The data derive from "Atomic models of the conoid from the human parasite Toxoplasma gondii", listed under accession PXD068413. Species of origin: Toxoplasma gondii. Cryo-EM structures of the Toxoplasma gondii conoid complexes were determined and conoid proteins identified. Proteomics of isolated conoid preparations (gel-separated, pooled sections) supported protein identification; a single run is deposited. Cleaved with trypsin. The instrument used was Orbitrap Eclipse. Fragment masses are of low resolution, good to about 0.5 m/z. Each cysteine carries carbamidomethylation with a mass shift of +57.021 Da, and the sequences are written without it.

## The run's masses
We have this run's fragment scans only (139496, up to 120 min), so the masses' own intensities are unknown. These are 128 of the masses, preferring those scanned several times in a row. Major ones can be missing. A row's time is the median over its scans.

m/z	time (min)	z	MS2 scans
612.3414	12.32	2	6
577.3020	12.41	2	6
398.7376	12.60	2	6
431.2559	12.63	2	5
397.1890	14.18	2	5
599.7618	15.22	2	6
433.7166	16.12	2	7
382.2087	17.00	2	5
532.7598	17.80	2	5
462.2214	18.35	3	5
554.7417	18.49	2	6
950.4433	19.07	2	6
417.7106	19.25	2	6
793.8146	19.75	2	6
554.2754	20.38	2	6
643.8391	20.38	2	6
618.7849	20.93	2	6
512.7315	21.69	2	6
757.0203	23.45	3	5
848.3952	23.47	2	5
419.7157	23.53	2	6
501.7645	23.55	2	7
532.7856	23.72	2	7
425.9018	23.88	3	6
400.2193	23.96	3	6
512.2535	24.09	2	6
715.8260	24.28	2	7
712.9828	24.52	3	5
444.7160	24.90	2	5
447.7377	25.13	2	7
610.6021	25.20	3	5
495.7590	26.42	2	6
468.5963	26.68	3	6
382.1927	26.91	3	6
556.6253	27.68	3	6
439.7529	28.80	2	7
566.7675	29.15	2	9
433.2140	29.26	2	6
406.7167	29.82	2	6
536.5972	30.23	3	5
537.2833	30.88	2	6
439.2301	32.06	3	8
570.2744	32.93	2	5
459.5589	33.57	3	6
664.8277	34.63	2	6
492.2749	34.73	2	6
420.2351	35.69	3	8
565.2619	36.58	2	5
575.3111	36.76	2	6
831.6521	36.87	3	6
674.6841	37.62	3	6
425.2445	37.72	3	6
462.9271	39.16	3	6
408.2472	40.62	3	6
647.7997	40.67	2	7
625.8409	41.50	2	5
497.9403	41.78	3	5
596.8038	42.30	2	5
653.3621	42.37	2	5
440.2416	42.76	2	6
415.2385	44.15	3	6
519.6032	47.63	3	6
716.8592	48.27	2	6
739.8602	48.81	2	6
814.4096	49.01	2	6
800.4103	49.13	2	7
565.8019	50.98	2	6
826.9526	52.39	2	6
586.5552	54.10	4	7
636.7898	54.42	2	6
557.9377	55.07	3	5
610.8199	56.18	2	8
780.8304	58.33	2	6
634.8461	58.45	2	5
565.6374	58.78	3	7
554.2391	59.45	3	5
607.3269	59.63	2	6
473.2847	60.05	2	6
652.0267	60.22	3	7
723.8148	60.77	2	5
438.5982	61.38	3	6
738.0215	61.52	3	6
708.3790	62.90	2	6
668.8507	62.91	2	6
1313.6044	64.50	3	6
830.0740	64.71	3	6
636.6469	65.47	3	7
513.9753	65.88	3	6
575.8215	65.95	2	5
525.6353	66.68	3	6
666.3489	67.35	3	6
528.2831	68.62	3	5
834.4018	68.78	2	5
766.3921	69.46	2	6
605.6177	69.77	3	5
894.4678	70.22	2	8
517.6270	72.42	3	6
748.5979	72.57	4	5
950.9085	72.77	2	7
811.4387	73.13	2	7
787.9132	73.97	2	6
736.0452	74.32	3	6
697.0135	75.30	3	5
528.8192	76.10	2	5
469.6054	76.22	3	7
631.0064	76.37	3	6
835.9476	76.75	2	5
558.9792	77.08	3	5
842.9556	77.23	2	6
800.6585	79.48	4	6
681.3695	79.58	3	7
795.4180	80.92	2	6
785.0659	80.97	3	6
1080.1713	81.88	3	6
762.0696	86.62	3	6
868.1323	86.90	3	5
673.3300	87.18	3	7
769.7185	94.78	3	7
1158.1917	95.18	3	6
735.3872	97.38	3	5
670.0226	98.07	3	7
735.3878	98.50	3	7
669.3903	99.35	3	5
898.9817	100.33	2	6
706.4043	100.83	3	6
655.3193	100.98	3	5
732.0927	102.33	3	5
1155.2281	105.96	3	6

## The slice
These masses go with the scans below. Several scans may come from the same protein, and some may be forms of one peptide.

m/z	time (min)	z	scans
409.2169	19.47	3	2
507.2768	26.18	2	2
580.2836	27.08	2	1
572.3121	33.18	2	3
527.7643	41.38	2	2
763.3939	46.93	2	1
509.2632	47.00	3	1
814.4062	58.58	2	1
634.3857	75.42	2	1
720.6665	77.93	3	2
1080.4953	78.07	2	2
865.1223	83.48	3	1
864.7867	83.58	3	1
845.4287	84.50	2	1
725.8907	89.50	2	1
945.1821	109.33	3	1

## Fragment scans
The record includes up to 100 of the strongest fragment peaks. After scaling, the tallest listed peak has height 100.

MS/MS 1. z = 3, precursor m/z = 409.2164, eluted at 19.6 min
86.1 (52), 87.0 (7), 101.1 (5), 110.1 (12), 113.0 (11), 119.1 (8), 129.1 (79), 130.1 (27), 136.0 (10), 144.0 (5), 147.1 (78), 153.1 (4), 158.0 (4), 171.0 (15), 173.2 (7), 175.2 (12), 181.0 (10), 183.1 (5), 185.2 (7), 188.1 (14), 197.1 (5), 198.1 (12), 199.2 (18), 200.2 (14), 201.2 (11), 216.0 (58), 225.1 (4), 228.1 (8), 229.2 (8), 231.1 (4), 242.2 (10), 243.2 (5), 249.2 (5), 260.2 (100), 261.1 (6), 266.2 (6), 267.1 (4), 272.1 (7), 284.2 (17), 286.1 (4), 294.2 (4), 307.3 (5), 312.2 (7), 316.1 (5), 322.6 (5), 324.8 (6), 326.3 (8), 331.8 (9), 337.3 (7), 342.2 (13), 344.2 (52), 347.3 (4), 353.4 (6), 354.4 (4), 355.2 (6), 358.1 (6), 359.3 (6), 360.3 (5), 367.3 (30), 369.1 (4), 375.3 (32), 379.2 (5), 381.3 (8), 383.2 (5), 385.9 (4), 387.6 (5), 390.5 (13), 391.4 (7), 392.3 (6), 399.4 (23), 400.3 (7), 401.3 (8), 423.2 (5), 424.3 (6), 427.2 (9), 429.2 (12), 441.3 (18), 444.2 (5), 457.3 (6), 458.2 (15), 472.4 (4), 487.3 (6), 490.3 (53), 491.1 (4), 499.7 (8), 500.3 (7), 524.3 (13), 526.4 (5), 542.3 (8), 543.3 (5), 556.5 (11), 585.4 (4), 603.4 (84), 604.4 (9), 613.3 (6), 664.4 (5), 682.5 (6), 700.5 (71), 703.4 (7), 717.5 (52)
Fragment matches: none
Suggested sequence: no reliable match

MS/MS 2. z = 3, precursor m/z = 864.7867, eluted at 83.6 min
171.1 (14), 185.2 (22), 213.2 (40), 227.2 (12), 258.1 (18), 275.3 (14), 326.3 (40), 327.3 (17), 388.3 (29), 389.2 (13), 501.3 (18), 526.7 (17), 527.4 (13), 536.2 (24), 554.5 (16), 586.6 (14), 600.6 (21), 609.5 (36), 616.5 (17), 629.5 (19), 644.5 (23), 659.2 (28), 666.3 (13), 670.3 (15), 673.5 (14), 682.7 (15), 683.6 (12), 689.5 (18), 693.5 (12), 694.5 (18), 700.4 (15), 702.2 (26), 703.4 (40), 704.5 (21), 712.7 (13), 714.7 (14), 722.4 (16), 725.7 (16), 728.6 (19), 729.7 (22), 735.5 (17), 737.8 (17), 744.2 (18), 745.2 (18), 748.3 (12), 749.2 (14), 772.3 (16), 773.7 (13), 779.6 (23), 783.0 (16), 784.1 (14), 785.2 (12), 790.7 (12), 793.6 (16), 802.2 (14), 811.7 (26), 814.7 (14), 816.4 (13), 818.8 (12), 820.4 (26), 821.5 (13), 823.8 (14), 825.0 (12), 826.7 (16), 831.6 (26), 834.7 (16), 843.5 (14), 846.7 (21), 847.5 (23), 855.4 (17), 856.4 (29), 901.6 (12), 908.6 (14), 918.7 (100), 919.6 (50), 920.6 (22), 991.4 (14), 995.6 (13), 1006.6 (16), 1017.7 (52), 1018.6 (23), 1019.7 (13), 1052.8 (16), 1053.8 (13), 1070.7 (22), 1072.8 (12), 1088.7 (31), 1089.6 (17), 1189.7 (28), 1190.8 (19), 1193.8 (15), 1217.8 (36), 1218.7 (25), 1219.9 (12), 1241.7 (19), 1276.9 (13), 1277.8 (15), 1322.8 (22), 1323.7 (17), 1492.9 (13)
Fragment matches:
* 275.3 = y2
* 388.3 = y3
* 501.3 = y4
* 616.5 = y5
* 703.4 = y6
* 831.6 = y7
* 918.7 = y8
* 1017.7 = y9
* 1088.7 = y10
* 1189.7 = y11
* 1276.9 = y12
* 790.7 = y15^2
* 213.2 = b2
* 326.3 = b3
* 554.5 = b5
* 682.7 = b6
* 811.7 = b7
* 1070.7 = b10
* 1217.8 = b11
* 609.5 = b11^2
* 659.2 = b12^2
* 901.6 = y8-NH3
* 793.6 = b7-H2O
* 995.6 = b9-H2O
* 1052.8 = b10-H2O
* 185.2 = a2
* 704.5 = y6 M+1
* 919.6 = y8 M+1
* 1018.6 = y9 M+1
* 1053.8 = b10-H2O M+1
* 1089.6 = y10 M+1
* 1218.7 = b11 M+1
Suggested sequence: VLLLDQETTGM(ox)VSTAVSQSDILQK
Est. probability: 99%

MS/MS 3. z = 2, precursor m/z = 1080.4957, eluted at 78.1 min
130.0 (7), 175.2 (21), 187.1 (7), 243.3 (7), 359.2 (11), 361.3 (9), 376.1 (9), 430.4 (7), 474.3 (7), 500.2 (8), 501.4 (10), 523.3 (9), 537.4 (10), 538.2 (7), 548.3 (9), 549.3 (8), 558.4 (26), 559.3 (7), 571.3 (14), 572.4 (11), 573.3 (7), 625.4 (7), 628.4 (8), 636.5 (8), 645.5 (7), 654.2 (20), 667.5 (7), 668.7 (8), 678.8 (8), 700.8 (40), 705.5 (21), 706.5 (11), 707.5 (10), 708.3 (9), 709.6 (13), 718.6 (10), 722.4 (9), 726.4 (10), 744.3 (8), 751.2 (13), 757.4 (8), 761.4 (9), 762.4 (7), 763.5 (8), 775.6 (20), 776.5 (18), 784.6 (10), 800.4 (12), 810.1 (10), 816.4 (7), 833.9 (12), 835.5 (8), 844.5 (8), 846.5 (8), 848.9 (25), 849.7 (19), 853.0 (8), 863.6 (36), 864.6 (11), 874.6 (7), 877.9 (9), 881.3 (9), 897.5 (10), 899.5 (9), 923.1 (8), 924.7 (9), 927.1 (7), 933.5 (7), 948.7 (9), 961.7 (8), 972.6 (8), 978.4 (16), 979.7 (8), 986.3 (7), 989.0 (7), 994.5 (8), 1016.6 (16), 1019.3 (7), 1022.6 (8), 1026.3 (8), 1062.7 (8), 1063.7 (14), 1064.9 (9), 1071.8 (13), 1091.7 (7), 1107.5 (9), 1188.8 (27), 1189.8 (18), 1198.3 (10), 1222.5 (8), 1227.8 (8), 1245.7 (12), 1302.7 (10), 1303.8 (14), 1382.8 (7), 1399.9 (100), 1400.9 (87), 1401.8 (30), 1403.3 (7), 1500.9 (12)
Fragment matches:
* 175.2 = y1
* 359.2 = y3
* 430.4 = y4
* 501.4 = y5
* 558.4 = y6
* 705.5 = y7
* 776.5 = y8
* 863.6 = y9
* 1091.7 = y11
* 1188.8 = y12
* 1245.7 = y13
* 1302.7 = y14
* 1399.9 = y15
* 700.8 = y15^2
* 1500.9 = y16
* 751.2 = y16^2
* 923.1 = y19^2
* 187.1 = b2
* 761.4 = b7
* 972.6 = b10
* 846.5 = y9-NH3
* 1227.8 = y13-H2O
* 1382.8 = y15-NH3
* 744.3 = b7-NH3
* 897.5 = b9-H2O
* 1071.8 = precursor-H2O^2
* 559.3 = y6 M+1
* 706.5 = y7 M+1
* 864.6 = y9 M+1
* 1189.8 = y12 M+1
* 1400.9 = y15 M+1
Suggested sequence: GEENDDTPGGPLDSAFGAAALR
Est. probability: 99%

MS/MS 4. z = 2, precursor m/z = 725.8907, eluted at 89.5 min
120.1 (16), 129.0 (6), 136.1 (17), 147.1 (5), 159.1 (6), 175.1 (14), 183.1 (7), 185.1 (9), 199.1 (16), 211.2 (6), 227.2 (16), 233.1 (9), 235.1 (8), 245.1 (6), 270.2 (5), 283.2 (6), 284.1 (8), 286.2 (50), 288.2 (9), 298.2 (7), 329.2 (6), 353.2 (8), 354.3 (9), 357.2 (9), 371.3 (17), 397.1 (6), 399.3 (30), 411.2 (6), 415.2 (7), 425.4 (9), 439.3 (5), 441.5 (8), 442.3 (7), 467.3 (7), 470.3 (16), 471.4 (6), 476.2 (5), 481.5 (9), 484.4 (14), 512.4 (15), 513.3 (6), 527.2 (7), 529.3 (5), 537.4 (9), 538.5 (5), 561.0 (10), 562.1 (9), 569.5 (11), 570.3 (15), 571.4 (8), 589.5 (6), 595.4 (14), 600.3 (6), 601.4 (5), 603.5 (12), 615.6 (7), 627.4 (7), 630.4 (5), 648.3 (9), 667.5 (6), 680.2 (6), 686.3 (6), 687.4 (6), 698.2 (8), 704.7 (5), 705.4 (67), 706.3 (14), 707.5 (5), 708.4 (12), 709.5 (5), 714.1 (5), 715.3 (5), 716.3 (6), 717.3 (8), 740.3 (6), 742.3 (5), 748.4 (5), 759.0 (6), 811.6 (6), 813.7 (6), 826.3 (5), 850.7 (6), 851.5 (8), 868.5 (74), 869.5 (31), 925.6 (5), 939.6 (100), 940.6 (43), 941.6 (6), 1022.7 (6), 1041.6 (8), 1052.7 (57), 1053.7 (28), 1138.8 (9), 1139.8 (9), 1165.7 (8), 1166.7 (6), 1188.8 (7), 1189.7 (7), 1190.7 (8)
Fragment matches:
* 175.1 = y1
* 288.2 = y2
* 648.3 = y5
* 705.4 = y6
* 353.2 = y6^2
* 868.5 = y7
* 939.6 = y8
* 470.3 = y8^2
* 1052.7 = y9
* 1165.7 = y10
* 286.2 = b3
* 399.3 = b4
* 512.4 = b5
* 270.2 = y2-H2O
* 630.4 = y5-H2O
* 851.5 = y7-NH3
* 371.3 = a4
* 484.4 = a5
* 136.1 = Imm-Y
* 513.3 = b5 M+1
* 706.3 = y6 M+1
* 869.5 = y7 M+1
* 940.6 = y8 M+1
* 1053.7 = y9 M+1
* 1166.7 = y10 M+1
Suggested sequence: GDLLLAYGSCLLR
Est. probability: 99%

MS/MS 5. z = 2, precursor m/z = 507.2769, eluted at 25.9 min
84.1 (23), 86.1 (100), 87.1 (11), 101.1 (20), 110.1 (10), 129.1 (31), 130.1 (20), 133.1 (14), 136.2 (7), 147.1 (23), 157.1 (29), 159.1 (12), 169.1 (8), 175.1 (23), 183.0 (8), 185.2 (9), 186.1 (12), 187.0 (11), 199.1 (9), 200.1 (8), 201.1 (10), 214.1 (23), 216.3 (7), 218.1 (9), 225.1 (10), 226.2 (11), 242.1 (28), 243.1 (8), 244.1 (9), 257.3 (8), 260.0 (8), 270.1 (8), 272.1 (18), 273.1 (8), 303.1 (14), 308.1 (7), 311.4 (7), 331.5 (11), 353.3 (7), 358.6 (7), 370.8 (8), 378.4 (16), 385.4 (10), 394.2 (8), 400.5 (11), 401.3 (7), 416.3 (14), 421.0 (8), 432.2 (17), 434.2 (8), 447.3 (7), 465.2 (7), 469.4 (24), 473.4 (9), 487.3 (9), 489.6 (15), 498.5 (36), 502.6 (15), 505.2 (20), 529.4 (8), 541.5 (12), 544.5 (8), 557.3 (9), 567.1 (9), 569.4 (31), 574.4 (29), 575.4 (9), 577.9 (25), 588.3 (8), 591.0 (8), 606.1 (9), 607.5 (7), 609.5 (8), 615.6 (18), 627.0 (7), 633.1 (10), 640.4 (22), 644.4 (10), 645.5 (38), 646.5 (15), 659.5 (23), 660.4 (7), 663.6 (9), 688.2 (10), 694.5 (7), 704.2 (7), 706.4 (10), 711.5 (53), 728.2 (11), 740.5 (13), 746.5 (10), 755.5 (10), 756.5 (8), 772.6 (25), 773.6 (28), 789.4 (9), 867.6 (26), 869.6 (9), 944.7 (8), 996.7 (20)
Fragment matches: none
Suggested sequence: unidentified

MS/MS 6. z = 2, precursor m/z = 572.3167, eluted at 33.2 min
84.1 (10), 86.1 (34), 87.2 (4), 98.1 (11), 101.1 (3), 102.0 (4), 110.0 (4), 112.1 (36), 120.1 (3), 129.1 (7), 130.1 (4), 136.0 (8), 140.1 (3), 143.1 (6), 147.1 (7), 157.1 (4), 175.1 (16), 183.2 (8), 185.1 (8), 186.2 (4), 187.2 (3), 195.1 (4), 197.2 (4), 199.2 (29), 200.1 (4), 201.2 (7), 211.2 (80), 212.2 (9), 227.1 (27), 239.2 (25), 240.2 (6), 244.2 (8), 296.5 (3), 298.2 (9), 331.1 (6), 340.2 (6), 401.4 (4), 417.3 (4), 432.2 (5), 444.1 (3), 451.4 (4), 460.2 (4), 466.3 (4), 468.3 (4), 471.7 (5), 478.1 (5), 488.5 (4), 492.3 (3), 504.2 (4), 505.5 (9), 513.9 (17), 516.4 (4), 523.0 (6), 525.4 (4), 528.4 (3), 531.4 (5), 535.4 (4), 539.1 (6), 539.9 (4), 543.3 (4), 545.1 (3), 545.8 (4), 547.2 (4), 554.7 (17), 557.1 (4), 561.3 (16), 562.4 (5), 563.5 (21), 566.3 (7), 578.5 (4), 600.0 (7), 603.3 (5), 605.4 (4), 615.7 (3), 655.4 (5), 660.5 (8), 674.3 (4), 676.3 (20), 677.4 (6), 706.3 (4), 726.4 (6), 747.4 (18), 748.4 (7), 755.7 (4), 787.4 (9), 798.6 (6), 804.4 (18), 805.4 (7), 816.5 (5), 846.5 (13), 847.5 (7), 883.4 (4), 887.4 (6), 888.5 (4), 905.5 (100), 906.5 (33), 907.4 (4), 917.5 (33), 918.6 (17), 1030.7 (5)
Fragment matches:
* 147.1 = y1
* 244.2 = y2
* 460.2 = y4
* 531.4 = y5
* 747.4 = y7
* 846.5 = y8
* 917.5 = y9
* 1030.7 = y10
* 298.2 = b3
* 129.1 = y1-H2O
* 466.3 = b5-H2O
* 199.2 = a2
* 227.1 = b2 or y2-NH3
* 563.5 = precursor-H2O^2
* 748.4 = y7 M+1
* 847.5 = y8 M+1
* 918.6 = y9 M+1
Suggested sequence: LLAVSEAESPK
Est. probability: 99%

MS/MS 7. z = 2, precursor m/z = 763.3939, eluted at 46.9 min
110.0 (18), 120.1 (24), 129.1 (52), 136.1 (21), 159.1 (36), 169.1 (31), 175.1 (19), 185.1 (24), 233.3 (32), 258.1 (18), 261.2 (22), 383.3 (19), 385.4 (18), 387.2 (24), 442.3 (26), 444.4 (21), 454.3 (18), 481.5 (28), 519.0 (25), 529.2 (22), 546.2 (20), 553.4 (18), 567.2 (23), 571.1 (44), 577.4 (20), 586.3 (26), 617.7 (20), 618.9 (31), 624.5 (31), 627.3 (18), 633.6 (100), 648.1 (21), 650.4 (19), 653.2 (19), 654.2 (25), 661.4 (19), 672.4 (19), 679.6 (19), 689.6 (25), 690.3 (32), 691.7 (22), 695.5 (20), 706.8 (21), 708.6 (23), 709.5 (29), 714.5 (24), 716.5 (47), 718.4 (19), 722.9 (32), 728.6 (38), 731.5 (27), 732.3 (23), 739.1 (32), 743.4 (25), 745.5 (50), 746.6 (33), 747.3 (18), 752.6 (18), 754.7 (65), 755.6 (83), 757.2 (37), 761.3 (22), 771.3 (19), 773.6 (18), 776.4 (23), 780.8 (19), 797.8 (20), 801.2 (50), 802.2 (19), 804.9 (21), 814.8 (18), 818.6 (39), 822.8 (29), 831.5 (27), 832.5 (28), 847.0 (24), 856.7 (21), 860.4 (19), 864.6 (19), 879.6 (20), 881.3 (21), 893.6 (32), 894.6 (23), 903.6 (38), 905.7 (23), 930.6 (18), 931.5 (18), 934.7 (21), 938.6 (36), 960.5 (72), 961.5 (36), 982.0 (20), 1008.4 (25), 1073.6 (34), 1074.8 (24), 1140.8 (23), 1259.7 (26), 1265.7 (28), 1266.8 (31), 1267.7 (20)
Fragment matches:
* 175.1 = y1
* 385.4 = y3
* 442.3 = y4
* 708.6 = y6
* 893.6 = y8
* 1008.4 = y9
* 1265.7 = y12
* 690.3 = y13^2
* 261.2 = b2
* 818.6 = b8
* 553.4 = y5-H2O
* 233.3 = a2
* 633.6 = y12^2 or b6
* 754.7 = precursor-H2O^2
* 110.0 = Imm-H
* 894.6 = y8 M+1
Suggested sequence: FLGSLDNAHEGPIR
Est. probability: 99%

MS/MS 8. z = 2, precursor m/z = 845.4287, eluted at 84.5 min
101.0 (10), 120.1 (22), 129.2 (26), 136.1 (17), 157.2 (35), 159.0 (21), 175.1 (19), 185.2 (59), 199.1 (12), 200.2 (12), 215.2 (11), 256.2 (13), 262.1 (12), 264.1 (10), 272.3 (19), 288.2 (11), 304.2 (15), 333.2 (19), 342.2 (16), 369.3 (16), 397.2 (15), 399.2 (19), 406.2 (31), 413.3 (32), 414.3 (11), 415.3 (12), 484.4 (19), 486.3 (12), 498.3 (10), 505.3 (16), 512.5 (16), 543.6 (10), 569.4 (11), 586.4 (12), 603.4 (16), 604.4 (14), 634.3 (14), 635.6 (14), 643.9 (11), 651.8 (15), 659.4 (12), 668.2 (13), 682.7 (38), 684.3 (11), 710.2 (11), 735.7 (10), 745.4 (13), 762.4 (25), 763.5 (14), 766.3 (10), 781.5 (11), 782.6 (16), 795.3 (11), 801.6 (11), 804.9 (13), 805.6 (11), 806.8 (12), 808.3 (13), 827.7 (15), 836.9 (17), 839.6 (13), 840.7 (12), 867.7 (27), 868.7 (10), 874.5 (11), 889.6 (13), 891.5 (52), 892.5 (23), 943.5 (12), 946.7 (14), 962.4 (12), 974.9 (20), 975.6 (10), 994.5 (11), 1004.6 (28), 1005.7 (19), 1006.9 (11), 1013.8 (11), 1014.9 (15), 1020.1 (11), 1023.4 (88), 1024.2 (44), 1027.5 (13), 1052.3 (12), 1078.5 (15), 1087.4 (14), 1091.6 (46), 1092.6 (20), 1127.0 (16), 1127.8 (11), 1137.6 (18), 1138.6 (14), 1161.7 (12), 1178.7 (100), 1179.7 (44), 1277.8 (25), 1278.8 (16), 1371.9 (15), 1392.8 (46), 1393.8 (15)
Fragment matches:
* 175.1 = y1
* 406.2 = y3
* 505.3 = y4
* 634.3 = y5
* 762.4 = y6
* 891.5 = y7
* 1004.6 = y8
* 1091.6 = y9
* 1178.7 = y10
* 1277.8 = y11
* 1392.8 = y12
* 185.2 = b2
* 413.3 = b4
* 512.5 = b5
* 745.4 = y6-NH3
* 781.5 = b8-H2O
* 157.2 = a2
* 484.4 = a5
* 414.3 = b4 M+1
* 763.5 = y6 M+1
* 892.5 = y7 M+1
* 1005.7 = y8 M+1
* 1092.6 = y9 M+1
* 1179.7 = y10 M+1
* 1278.8 = y11 M+1
* 1393.8 = y12 M+1
Suggested sequence: ALLDVSSLEQEVACR
Est. probability: 99%

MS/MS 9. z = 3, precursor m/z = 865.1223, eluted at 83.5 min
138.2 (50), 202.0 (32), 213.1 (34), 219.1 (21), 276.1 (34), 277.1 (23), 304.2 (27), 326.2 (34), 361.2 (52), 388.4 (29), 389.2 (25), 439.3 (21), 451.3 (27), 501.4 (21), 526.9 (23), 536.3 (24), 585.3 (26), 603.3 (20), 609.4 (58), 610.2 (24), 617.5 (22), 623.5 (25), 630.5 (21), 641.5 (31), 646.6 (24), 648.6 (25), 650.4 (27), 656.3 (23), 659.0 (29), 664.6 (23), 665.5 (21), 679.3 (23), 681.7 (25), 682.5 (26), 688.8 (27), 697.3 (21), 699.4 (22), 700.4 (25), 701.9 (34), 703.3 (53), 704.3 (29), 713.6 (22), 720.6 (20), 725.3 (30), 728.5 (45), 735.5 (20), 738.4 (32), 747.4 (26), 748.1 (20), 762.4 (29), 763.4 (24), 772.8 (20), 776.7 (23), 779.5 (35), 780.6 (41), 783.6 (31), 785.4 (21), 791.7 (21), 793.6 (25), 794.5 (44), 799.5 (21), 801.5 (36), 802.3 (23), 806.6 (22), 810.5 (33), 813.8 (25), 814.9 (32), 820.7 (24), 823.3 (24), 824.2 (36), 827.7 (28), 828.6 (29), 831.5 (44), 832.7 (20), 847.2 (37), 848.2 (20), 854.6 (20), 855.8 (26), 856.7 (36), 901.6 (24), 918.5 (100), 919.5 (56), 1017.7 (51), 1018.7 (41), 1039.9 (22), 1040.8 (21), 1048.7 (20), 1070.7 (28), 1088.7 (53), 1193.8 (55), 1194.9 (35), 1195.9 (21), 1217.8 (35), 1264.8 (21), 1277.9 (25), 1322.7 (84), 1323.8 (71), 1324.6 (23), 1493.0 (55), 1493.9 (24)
Fragment matches:
* 138.2 = y2^2
* 388.4 = y3
* 501.4 = y4
* 831.5 = y7
* 918.5 = y8
* 1017.7 = y9
* 1088.7 = y10
* 213.1 = b2
* 326.2 = b3
* 439.3 = b4
* 682.5 = b6
* 1070.7 = b10
* 1217.8 = b11
* 659.0 = b12^2
* 793.6 = b7-H2O
* 794.5 = b7-NH3
* 779.5 = b15-H2O^2
* 832.7 = y7 M+1
* 919.5 = y8 M+1
* 1018.7 = y9 M+1
Suggested sequence: VLLLDQETTGM(ox)VSTAVSQSDILQK picked at isotope +1
Est. probability: 99%

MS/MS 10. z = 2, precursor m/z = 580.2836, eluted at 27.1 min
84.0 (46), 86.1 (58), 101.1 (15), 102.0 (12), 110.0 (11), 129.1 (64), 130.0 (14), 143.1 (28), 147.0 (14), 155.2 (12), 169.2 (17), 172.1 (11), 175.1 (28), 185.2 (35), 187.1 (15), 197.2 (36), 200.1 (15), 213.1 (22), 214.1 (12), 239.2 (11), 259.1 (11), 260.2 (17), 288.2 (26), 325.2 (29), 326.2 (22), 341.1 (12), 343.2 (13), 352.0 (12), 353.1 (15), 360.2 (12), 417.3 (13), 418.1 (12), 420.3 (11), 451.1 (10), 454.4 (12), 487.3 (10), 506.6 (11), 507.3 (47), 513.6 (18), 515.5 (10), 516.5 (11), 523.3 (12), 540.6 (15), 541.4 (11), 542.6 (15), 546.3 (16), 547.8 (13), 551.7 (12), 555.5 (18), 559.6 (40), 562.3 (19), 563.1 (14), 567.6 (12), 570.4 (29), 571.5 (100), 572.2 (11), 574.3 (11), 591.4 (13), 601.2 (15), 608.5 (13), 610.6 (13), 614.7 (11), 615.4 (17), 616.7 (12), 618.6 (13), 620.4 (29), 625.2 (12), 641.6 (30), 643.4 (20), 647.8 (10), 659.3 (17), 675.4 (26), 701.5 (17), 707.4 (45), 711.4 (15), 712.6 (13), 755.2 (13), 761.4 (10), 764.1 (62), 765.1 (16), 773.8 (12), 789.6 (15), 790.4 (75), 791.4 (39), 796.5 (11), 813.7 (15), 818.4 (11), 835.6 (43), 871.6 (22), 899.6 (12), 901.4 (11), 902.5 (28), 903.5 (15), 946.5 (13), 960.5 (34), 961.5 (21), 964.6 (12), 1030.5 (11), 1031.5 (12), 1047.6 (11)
Fragment matches:
* 175.1 = y1
* 288.2 = y2
* 417.3 = y3
* 546.3 = y4
* 675.4 = y5
* 790.4 = y6
* 903.5 = y7
* 960.5 = y8
* 1031.5 = y9
* 516.5 = y9^2
* 200.1 = b2
* 239.2 = b3-H2O
* 353.1 = b4-NH3
* 101.1 = a1
* 172.1 = a2
* 571.5 = precursor-H2O^2
* 86.1 = Imm-L/I
* 791.4 = y6 M+1
* 961.5 = y8 M+1
Suggested sequence: QAGIDEEEIR
Est. probability: 99%

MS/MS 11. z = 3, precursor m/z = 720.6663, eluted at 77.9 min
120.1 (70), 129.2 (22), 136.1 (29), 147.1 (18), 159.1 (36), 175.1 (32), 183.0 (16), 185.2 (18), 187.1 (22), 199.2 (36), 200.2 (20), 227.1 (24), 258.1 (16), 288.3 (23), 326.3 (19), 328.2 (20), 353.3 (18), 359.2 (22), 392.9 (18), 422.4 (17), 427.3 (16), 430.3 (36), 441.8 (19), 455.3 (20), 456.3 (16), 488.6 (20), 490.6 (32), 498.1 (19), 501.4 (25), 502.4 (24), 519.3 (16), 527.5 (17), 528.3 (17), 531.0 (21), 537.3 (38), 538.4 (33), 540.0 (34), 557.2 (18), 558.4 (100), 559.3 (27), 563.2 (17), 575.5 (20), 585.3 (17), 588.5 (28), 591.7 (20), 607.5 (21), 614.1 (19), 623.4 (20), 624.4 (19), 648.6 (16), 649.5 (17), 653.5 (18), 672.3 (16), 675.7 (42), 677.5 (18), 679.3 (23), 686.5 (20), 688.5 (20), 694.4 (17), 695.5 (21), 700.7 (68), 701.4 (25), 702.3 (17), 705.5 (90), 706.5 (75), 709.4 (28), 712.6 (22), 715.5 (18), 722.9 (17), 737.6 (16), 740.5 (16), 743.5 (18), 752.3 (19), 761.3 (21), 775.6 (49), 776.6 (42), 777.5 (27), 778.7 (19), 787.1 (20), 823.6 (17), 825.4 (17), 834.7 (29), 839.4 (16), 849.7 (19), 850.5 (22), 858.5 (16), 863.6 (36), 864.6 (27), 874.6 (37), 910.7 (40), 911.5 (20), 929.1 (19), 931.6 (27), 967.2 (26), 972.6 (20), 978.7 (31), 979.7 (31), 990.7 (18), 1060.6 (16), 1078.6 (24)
Same neutral mass as scan 3, at another charge and at about the same time. The peaks in common include that scan's b10, y1, y3, y5, y6, y7, y9 and y15^2.
Fragment matches:
* 175.1 = y1
* 288.3 = y2
* 359.2 = y3
* 501.4 = y5
* 558.4 = y6
* 705.5 = y7
* 863.6 = y9
* 978.7 = y10
* 623.4 = y13^2
* 700.7 = y15^2
* 187.1 = b2
* 761.3 = b7
* 858.5 = b8
* 972.6 = b10
* 649.5 = b13^2
* 528.3 = b5-NH3
* 159.1 = a2
* 430.3 = y4 or b4
* 120.1 = Imm-F
* 559.3 = y6 M+1
Suggested sequence: GEENDDTPGGPLDSAFGAAALR
Est. probability: 99%

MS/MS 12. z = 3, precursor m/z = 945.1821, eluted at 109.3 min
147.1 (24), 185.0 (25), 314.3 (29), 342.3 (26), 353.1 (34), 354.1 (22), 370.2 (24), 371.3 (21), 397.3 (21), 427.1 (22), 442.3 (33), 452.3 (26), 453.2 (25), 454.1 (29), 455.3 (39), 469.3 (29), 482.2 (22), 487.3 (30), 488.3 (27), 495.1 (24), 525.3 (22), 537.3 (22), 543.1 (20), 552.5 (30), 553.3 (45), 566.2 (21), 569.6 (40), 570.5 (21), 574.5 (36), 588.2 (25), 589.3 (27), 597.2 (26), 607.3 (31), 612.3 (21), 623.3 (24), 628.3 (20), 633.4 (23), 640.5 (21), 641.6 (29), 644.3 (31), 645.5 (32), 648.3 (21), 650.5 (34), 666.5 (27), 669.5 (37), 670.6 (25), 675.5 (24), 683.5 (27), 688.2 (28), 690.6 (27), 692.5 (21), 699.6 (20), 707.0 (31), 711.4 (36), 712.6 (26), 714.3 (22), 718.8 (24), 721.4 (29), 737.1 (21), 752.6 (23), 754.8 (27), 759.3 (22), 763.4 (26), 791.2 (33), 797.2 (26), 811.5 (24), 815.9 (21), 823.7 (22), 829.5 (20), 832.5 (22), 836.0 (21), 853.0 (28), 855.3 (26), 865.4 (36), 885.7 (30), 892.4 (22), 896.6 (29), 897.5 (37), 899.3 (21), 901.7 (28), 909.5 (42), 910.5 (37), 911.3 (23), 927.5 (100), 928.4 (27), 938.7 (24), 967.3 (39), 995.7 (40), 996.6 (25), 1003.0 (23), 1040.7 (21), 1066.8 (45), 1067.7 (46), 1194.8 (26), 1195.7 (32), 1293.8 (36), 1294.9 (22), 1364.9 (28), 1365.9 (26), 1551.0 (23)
Fragment matches: none
Suggested sequence: not identified

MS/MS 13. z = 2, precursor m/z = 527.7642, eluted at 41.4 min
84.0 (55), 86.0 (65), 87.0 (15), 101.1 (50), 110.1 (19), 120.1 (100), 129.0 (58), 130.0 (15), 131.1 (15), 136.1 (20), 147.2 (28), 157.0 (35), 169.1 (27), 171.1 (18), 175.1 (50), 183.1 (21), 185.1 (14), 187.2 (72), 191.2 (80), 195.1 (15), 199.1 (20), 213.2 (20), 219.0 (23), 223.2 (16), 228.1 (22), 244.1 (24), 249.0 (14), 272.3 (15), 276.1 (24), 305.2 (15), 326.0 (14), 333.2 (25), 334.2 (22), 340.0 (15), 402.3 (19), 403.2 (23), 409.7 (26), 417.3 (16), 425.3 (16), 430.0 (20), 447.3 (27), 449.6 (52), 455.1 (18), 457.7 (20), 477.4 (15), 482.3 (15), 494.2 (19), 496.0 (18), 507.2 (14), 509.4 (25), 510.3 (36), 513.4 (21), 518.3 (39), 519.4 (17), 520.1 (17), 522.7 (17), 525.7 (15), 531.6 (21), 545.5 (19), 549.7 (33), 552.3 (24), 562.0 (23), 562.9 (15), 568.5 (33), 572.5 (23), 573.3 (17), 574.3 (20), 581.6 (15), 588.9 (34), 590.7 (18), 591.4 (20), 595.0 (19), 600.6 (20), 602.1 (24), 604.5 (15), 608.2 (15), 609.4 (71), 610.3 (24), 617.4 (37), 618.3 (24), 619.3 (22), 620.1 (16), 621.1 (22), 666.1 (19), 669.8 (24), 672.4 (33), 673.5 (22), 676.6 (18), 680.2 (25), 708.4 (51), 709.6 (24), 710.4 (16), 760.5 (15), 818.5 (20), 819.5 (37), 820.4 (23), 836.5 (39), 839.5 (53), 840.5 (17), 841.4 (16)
Fragment matches:
* 147.2 = y1
* 276.1 = y2
* 333.2 = y3
* 609.4 = y5
* 708.4 = y6
* 836.5 = y7
* 219.0 = b2
* 191.2 = a2
* 120.1 = Imm-F
* 610.3 = y5 M+1
* 709.6 = y6 M+1
Suggested sequence: AFQVFEGEK
Est. probability: 80%

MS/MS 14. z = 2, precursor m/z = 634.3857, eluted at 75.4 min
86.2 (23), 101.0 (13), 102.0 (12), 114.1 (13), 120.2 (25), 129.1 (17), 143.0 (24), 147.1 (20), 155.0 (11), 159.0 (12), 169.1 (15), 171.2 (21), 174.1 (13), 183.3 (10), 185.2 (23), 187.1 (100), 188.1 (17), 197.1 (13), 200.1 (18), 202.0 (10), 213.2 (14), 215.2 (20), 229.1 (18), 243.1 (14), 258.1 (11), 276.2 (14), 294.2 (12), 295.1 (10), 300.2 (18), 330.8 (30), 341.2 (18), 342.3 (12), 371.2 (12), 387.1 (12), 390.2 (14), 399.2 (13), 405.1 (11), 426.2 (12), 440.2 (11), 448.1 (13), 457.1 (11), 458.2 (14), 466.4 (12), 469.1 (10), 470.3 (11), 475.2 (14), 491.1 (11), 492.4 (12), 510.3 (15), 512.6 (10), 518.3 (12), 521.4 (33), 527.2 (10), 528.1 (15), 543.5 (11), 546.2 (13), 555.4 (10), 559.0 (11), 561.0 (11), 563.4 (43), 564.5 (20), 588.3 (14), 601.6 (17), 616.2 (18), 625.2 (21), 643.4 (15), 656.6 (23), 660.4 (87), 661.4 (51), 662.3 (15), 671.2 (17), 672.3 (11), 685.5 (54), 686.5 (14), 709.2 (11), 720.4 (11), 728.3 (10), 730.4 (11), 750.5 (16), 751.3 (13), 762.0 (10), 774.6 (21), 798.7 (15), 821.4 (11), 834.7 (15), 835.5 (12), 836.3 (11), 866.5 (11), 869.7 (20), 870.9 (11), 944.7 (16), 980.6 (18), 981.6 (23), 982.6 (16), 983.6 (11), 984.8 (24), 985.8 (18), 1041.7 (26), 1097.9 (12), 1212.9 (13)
Fragment matches:
* 147.1 = y1
* 588.3 = y5
* 685.5 = y6
* 798.7 = y7
* 869.7 = y8
* 171.2 = b2
* 399.2 = b4
* 470.3 = b5
* 129.1 = y1-H2O
* 371.2 = a4
* 86.2 = Imm-L/I
* 686.5 = y6 M+1
Suggested sequence: AVIDALPNTILK
Est. probability: 90%

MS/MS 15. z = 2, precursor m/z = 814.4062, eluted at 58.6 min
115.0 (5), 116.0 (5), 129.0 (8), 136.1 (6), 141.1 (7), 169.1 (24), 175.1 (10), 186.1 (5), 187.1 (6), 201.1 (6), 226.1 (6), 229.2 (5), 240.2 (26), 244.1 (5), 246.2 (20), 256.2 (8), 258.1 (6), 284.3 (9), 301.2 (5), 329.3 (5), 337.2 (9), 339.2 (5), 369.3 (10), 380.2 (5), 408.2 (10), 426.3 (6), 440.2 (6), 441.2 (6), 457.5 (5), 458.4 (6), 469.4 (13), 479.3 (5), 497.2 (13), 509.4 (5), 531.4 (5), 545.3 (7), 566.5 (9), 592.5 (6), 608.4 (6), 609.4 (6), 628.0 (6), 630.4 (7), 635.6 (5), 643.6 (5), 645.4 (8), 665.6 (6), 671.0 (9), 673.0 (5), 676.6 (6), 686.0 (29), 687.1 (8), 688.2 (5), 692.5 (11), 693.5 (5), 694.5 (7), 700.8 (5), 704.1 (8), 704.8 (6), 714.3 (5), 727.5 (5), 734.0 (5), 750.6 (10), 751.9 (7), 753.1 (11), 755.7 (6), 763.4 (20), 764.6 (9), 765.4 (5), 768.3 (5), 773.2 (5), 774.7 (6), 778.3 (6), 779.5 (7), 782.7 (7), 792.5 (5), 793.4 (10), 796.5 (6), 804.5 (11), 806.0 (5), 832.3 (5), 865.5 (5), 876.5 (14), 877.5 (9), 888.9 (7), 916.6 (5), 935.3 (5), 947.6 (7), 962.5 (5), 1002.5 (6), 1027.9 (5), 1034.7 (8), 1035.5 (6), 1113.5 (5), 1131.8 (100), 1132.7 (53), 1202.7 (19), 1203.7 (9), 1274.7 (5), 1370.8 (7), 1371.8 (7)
Fragment matches:
* 175.1 = y1
* 246.2 = y2
* 458.4 = y4
* 545.3 = y5
* 692.5 = y6
* 763.4 = y7
* 876.5 = y8
* 947.6 = y9
* 1034.7 = y10
* 1131.8 = y11
* 1202.7 = y12
* 1370.8 = y14
* 686.0 = y14^2
* 187.1 = b2
* 258.1 = b3
* 426.3 = b5
* 497.2 = b6
* 865.5 = b10
* 229.2 = y2-NH3
* 169.1 = b2-H2O
* 240.2 = b3-H2O
* 337.2 = b4-H2O
* 408.2 = b5-H2O
* 479.3 = b6-H2O
* 469.4 = a6
* 566.5 = y11^2 or a7
* 693.5 = y6 M+1
* 764.6 = y7 M+1
* 877.5 = y8 M+1
* 1035.5 = y10 M+1
* 1132.7 = y11 M+1
* 1203.7 = y12 M+1
* 1371.8 = y14 M+1
Suggested sequence: EGAPAAPSAIAFSPDAR
Est. probability: 99%

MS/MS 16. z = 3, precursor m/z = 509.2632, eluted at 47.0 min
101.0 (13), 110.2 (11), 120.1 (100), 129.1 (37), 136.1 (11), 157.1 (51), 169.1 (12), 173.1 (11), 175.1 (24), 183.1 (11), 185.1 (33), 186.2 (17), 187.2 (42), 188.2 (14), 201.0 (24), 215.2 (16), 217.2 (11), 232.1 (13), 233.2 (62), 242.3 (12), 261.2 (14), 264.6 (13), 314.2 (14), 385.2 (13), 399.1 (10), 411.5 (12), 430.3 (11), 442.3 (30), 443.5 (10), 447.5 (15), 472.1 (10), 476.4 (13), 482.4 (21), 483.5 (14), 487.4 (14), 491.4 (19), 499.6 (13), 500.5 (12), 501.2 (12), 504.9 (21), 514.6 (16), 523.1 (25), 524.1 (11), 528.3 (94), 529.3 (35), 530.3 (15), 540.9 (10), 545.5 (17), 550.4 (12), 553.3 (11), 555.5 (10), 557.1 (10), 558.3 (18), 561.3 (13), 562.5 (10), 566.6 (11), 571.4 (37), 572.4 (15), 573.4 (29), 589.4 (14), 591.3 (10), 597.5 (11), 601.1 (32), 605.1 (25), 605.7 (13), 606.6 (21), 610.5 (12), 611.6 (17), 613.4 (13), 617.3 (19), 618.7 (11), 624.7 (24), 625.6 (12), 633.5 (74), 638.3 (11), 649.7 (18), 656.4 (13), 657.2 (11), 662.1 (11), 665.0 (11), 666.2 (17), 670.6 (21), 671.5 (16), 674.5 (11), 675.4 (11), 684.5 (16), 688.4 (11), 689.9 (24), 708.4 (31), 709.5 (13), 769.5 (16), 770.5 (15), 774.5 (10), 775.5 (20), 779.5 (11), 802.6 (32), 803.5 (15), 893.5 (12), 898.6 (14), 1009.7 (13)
The same neutral mass as scan 7, in a different charge state and at about the same time. Shared peaks include that scan's b2, y1, y4, y6, y8 and y13^2.
Fragment matches:
* 175.1 = y1
* 442.3 = y4
* 571.4 = y5
* 708.4 = y6
* 779.5 = y7
* 893.5 = y8
* 447.5 = y8^2
* 504.9 = y9^2
* 561.3 = y10^2
* 605.1 = y11^2
* 633.5 = y12^2
* 689.9 = y13^2
* 261.2 = b2
* 157.1 = y1-H2O
* 233.2 = a2
* 110.2 = Imm-H
* 120.1 = Imm-F
* 443.5 = y4 M+1
* 572.4 = y5 M+1
* 709.5 = y6 M+1
Suggested sequence: FLGSLDNAHEGPIR
Est. probability: 99%

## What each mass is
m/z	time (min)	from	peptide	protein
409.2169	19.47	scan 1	no label	-
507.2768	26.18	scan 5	no label	-
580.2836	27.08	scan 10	QAGIDEEEIR	Sec1 family protein (A0A125YXG7)
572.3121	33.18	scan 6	LLAVSEAESPK	WD domain, G-beta repeat-containing protein (S8F1A6)
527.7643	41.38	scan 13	AFQVFEGEK (uncertain)	WD domain, G-beta repeat-containing protein (S8F1A6), if the peptide is right
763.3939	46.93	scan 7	FLGSLDNAHEGPIR	WD domain, G-beta repeat-containing protein (S8F1A6)
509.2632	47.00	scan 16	FLGSLDNAHEGPIR	WD domain, G-beta repeat-containing protein (S8F1A6)
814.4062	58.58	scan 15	EGAPAAPSAIAFSPDAR	WD domain, G-beta repeat-containing protein (S8F1A6)
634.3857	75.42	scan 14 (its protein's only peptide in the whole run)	AVIDALPNTILK	50S ribosomal protein L12, putative (S8EWV6) (rests on one peptide)
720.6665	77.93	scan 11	GEENDDTPGGPLDSAFGAAALR	ER membrane protein complex subunit 2 (S8F224)
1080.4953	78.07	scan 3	GEENDDTPGGPLDSAFGAAALR	ER membrane protein complex subunit 2 (S8F224)
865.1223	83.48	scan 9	VLLLDQETTGM(ox)VSTAVSQSDILQK picked at isotope +1	Sec1 family protein (A0A125YXG7)
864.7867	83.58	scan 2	VLLLDQETTGM(ox)VSTAVSQSDILQK	Sec1 family protein (A0A125YXG7)
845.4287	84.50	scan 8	ALLDVSSLEQEVACR	Sec1 family protein (A0A125YXG7)
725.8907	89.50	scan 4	GDLLLAYGSCLLR	ER membrane protein complex subunit 2 (S8F224)
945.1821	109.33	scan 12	no label	-

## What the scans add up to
- Scans 2, 8, 9 and 10: 3 peptides of Sec1 family protein (TGME49_271060, A0A125YXG7). These scans cover residues 28-51, 405-419 and 469-478 of its 648 residues.
- Scans 3, 4 and 11: 2 peptides of ER membrane protein complex subunit 2 (TGME49_267840, S8F224). These scans cover residues 34-46 and 304-325 of its 347 residues.
- Scans 6, 7, 15 and 16: 3 peptides of WD domain, G-beta repeat-containing protein (TGME49_269770, S8F1A6). These scans cover residues 429-442, 743-759 and 996-1006 of its 1127 residues. Scan 13 may belong here too.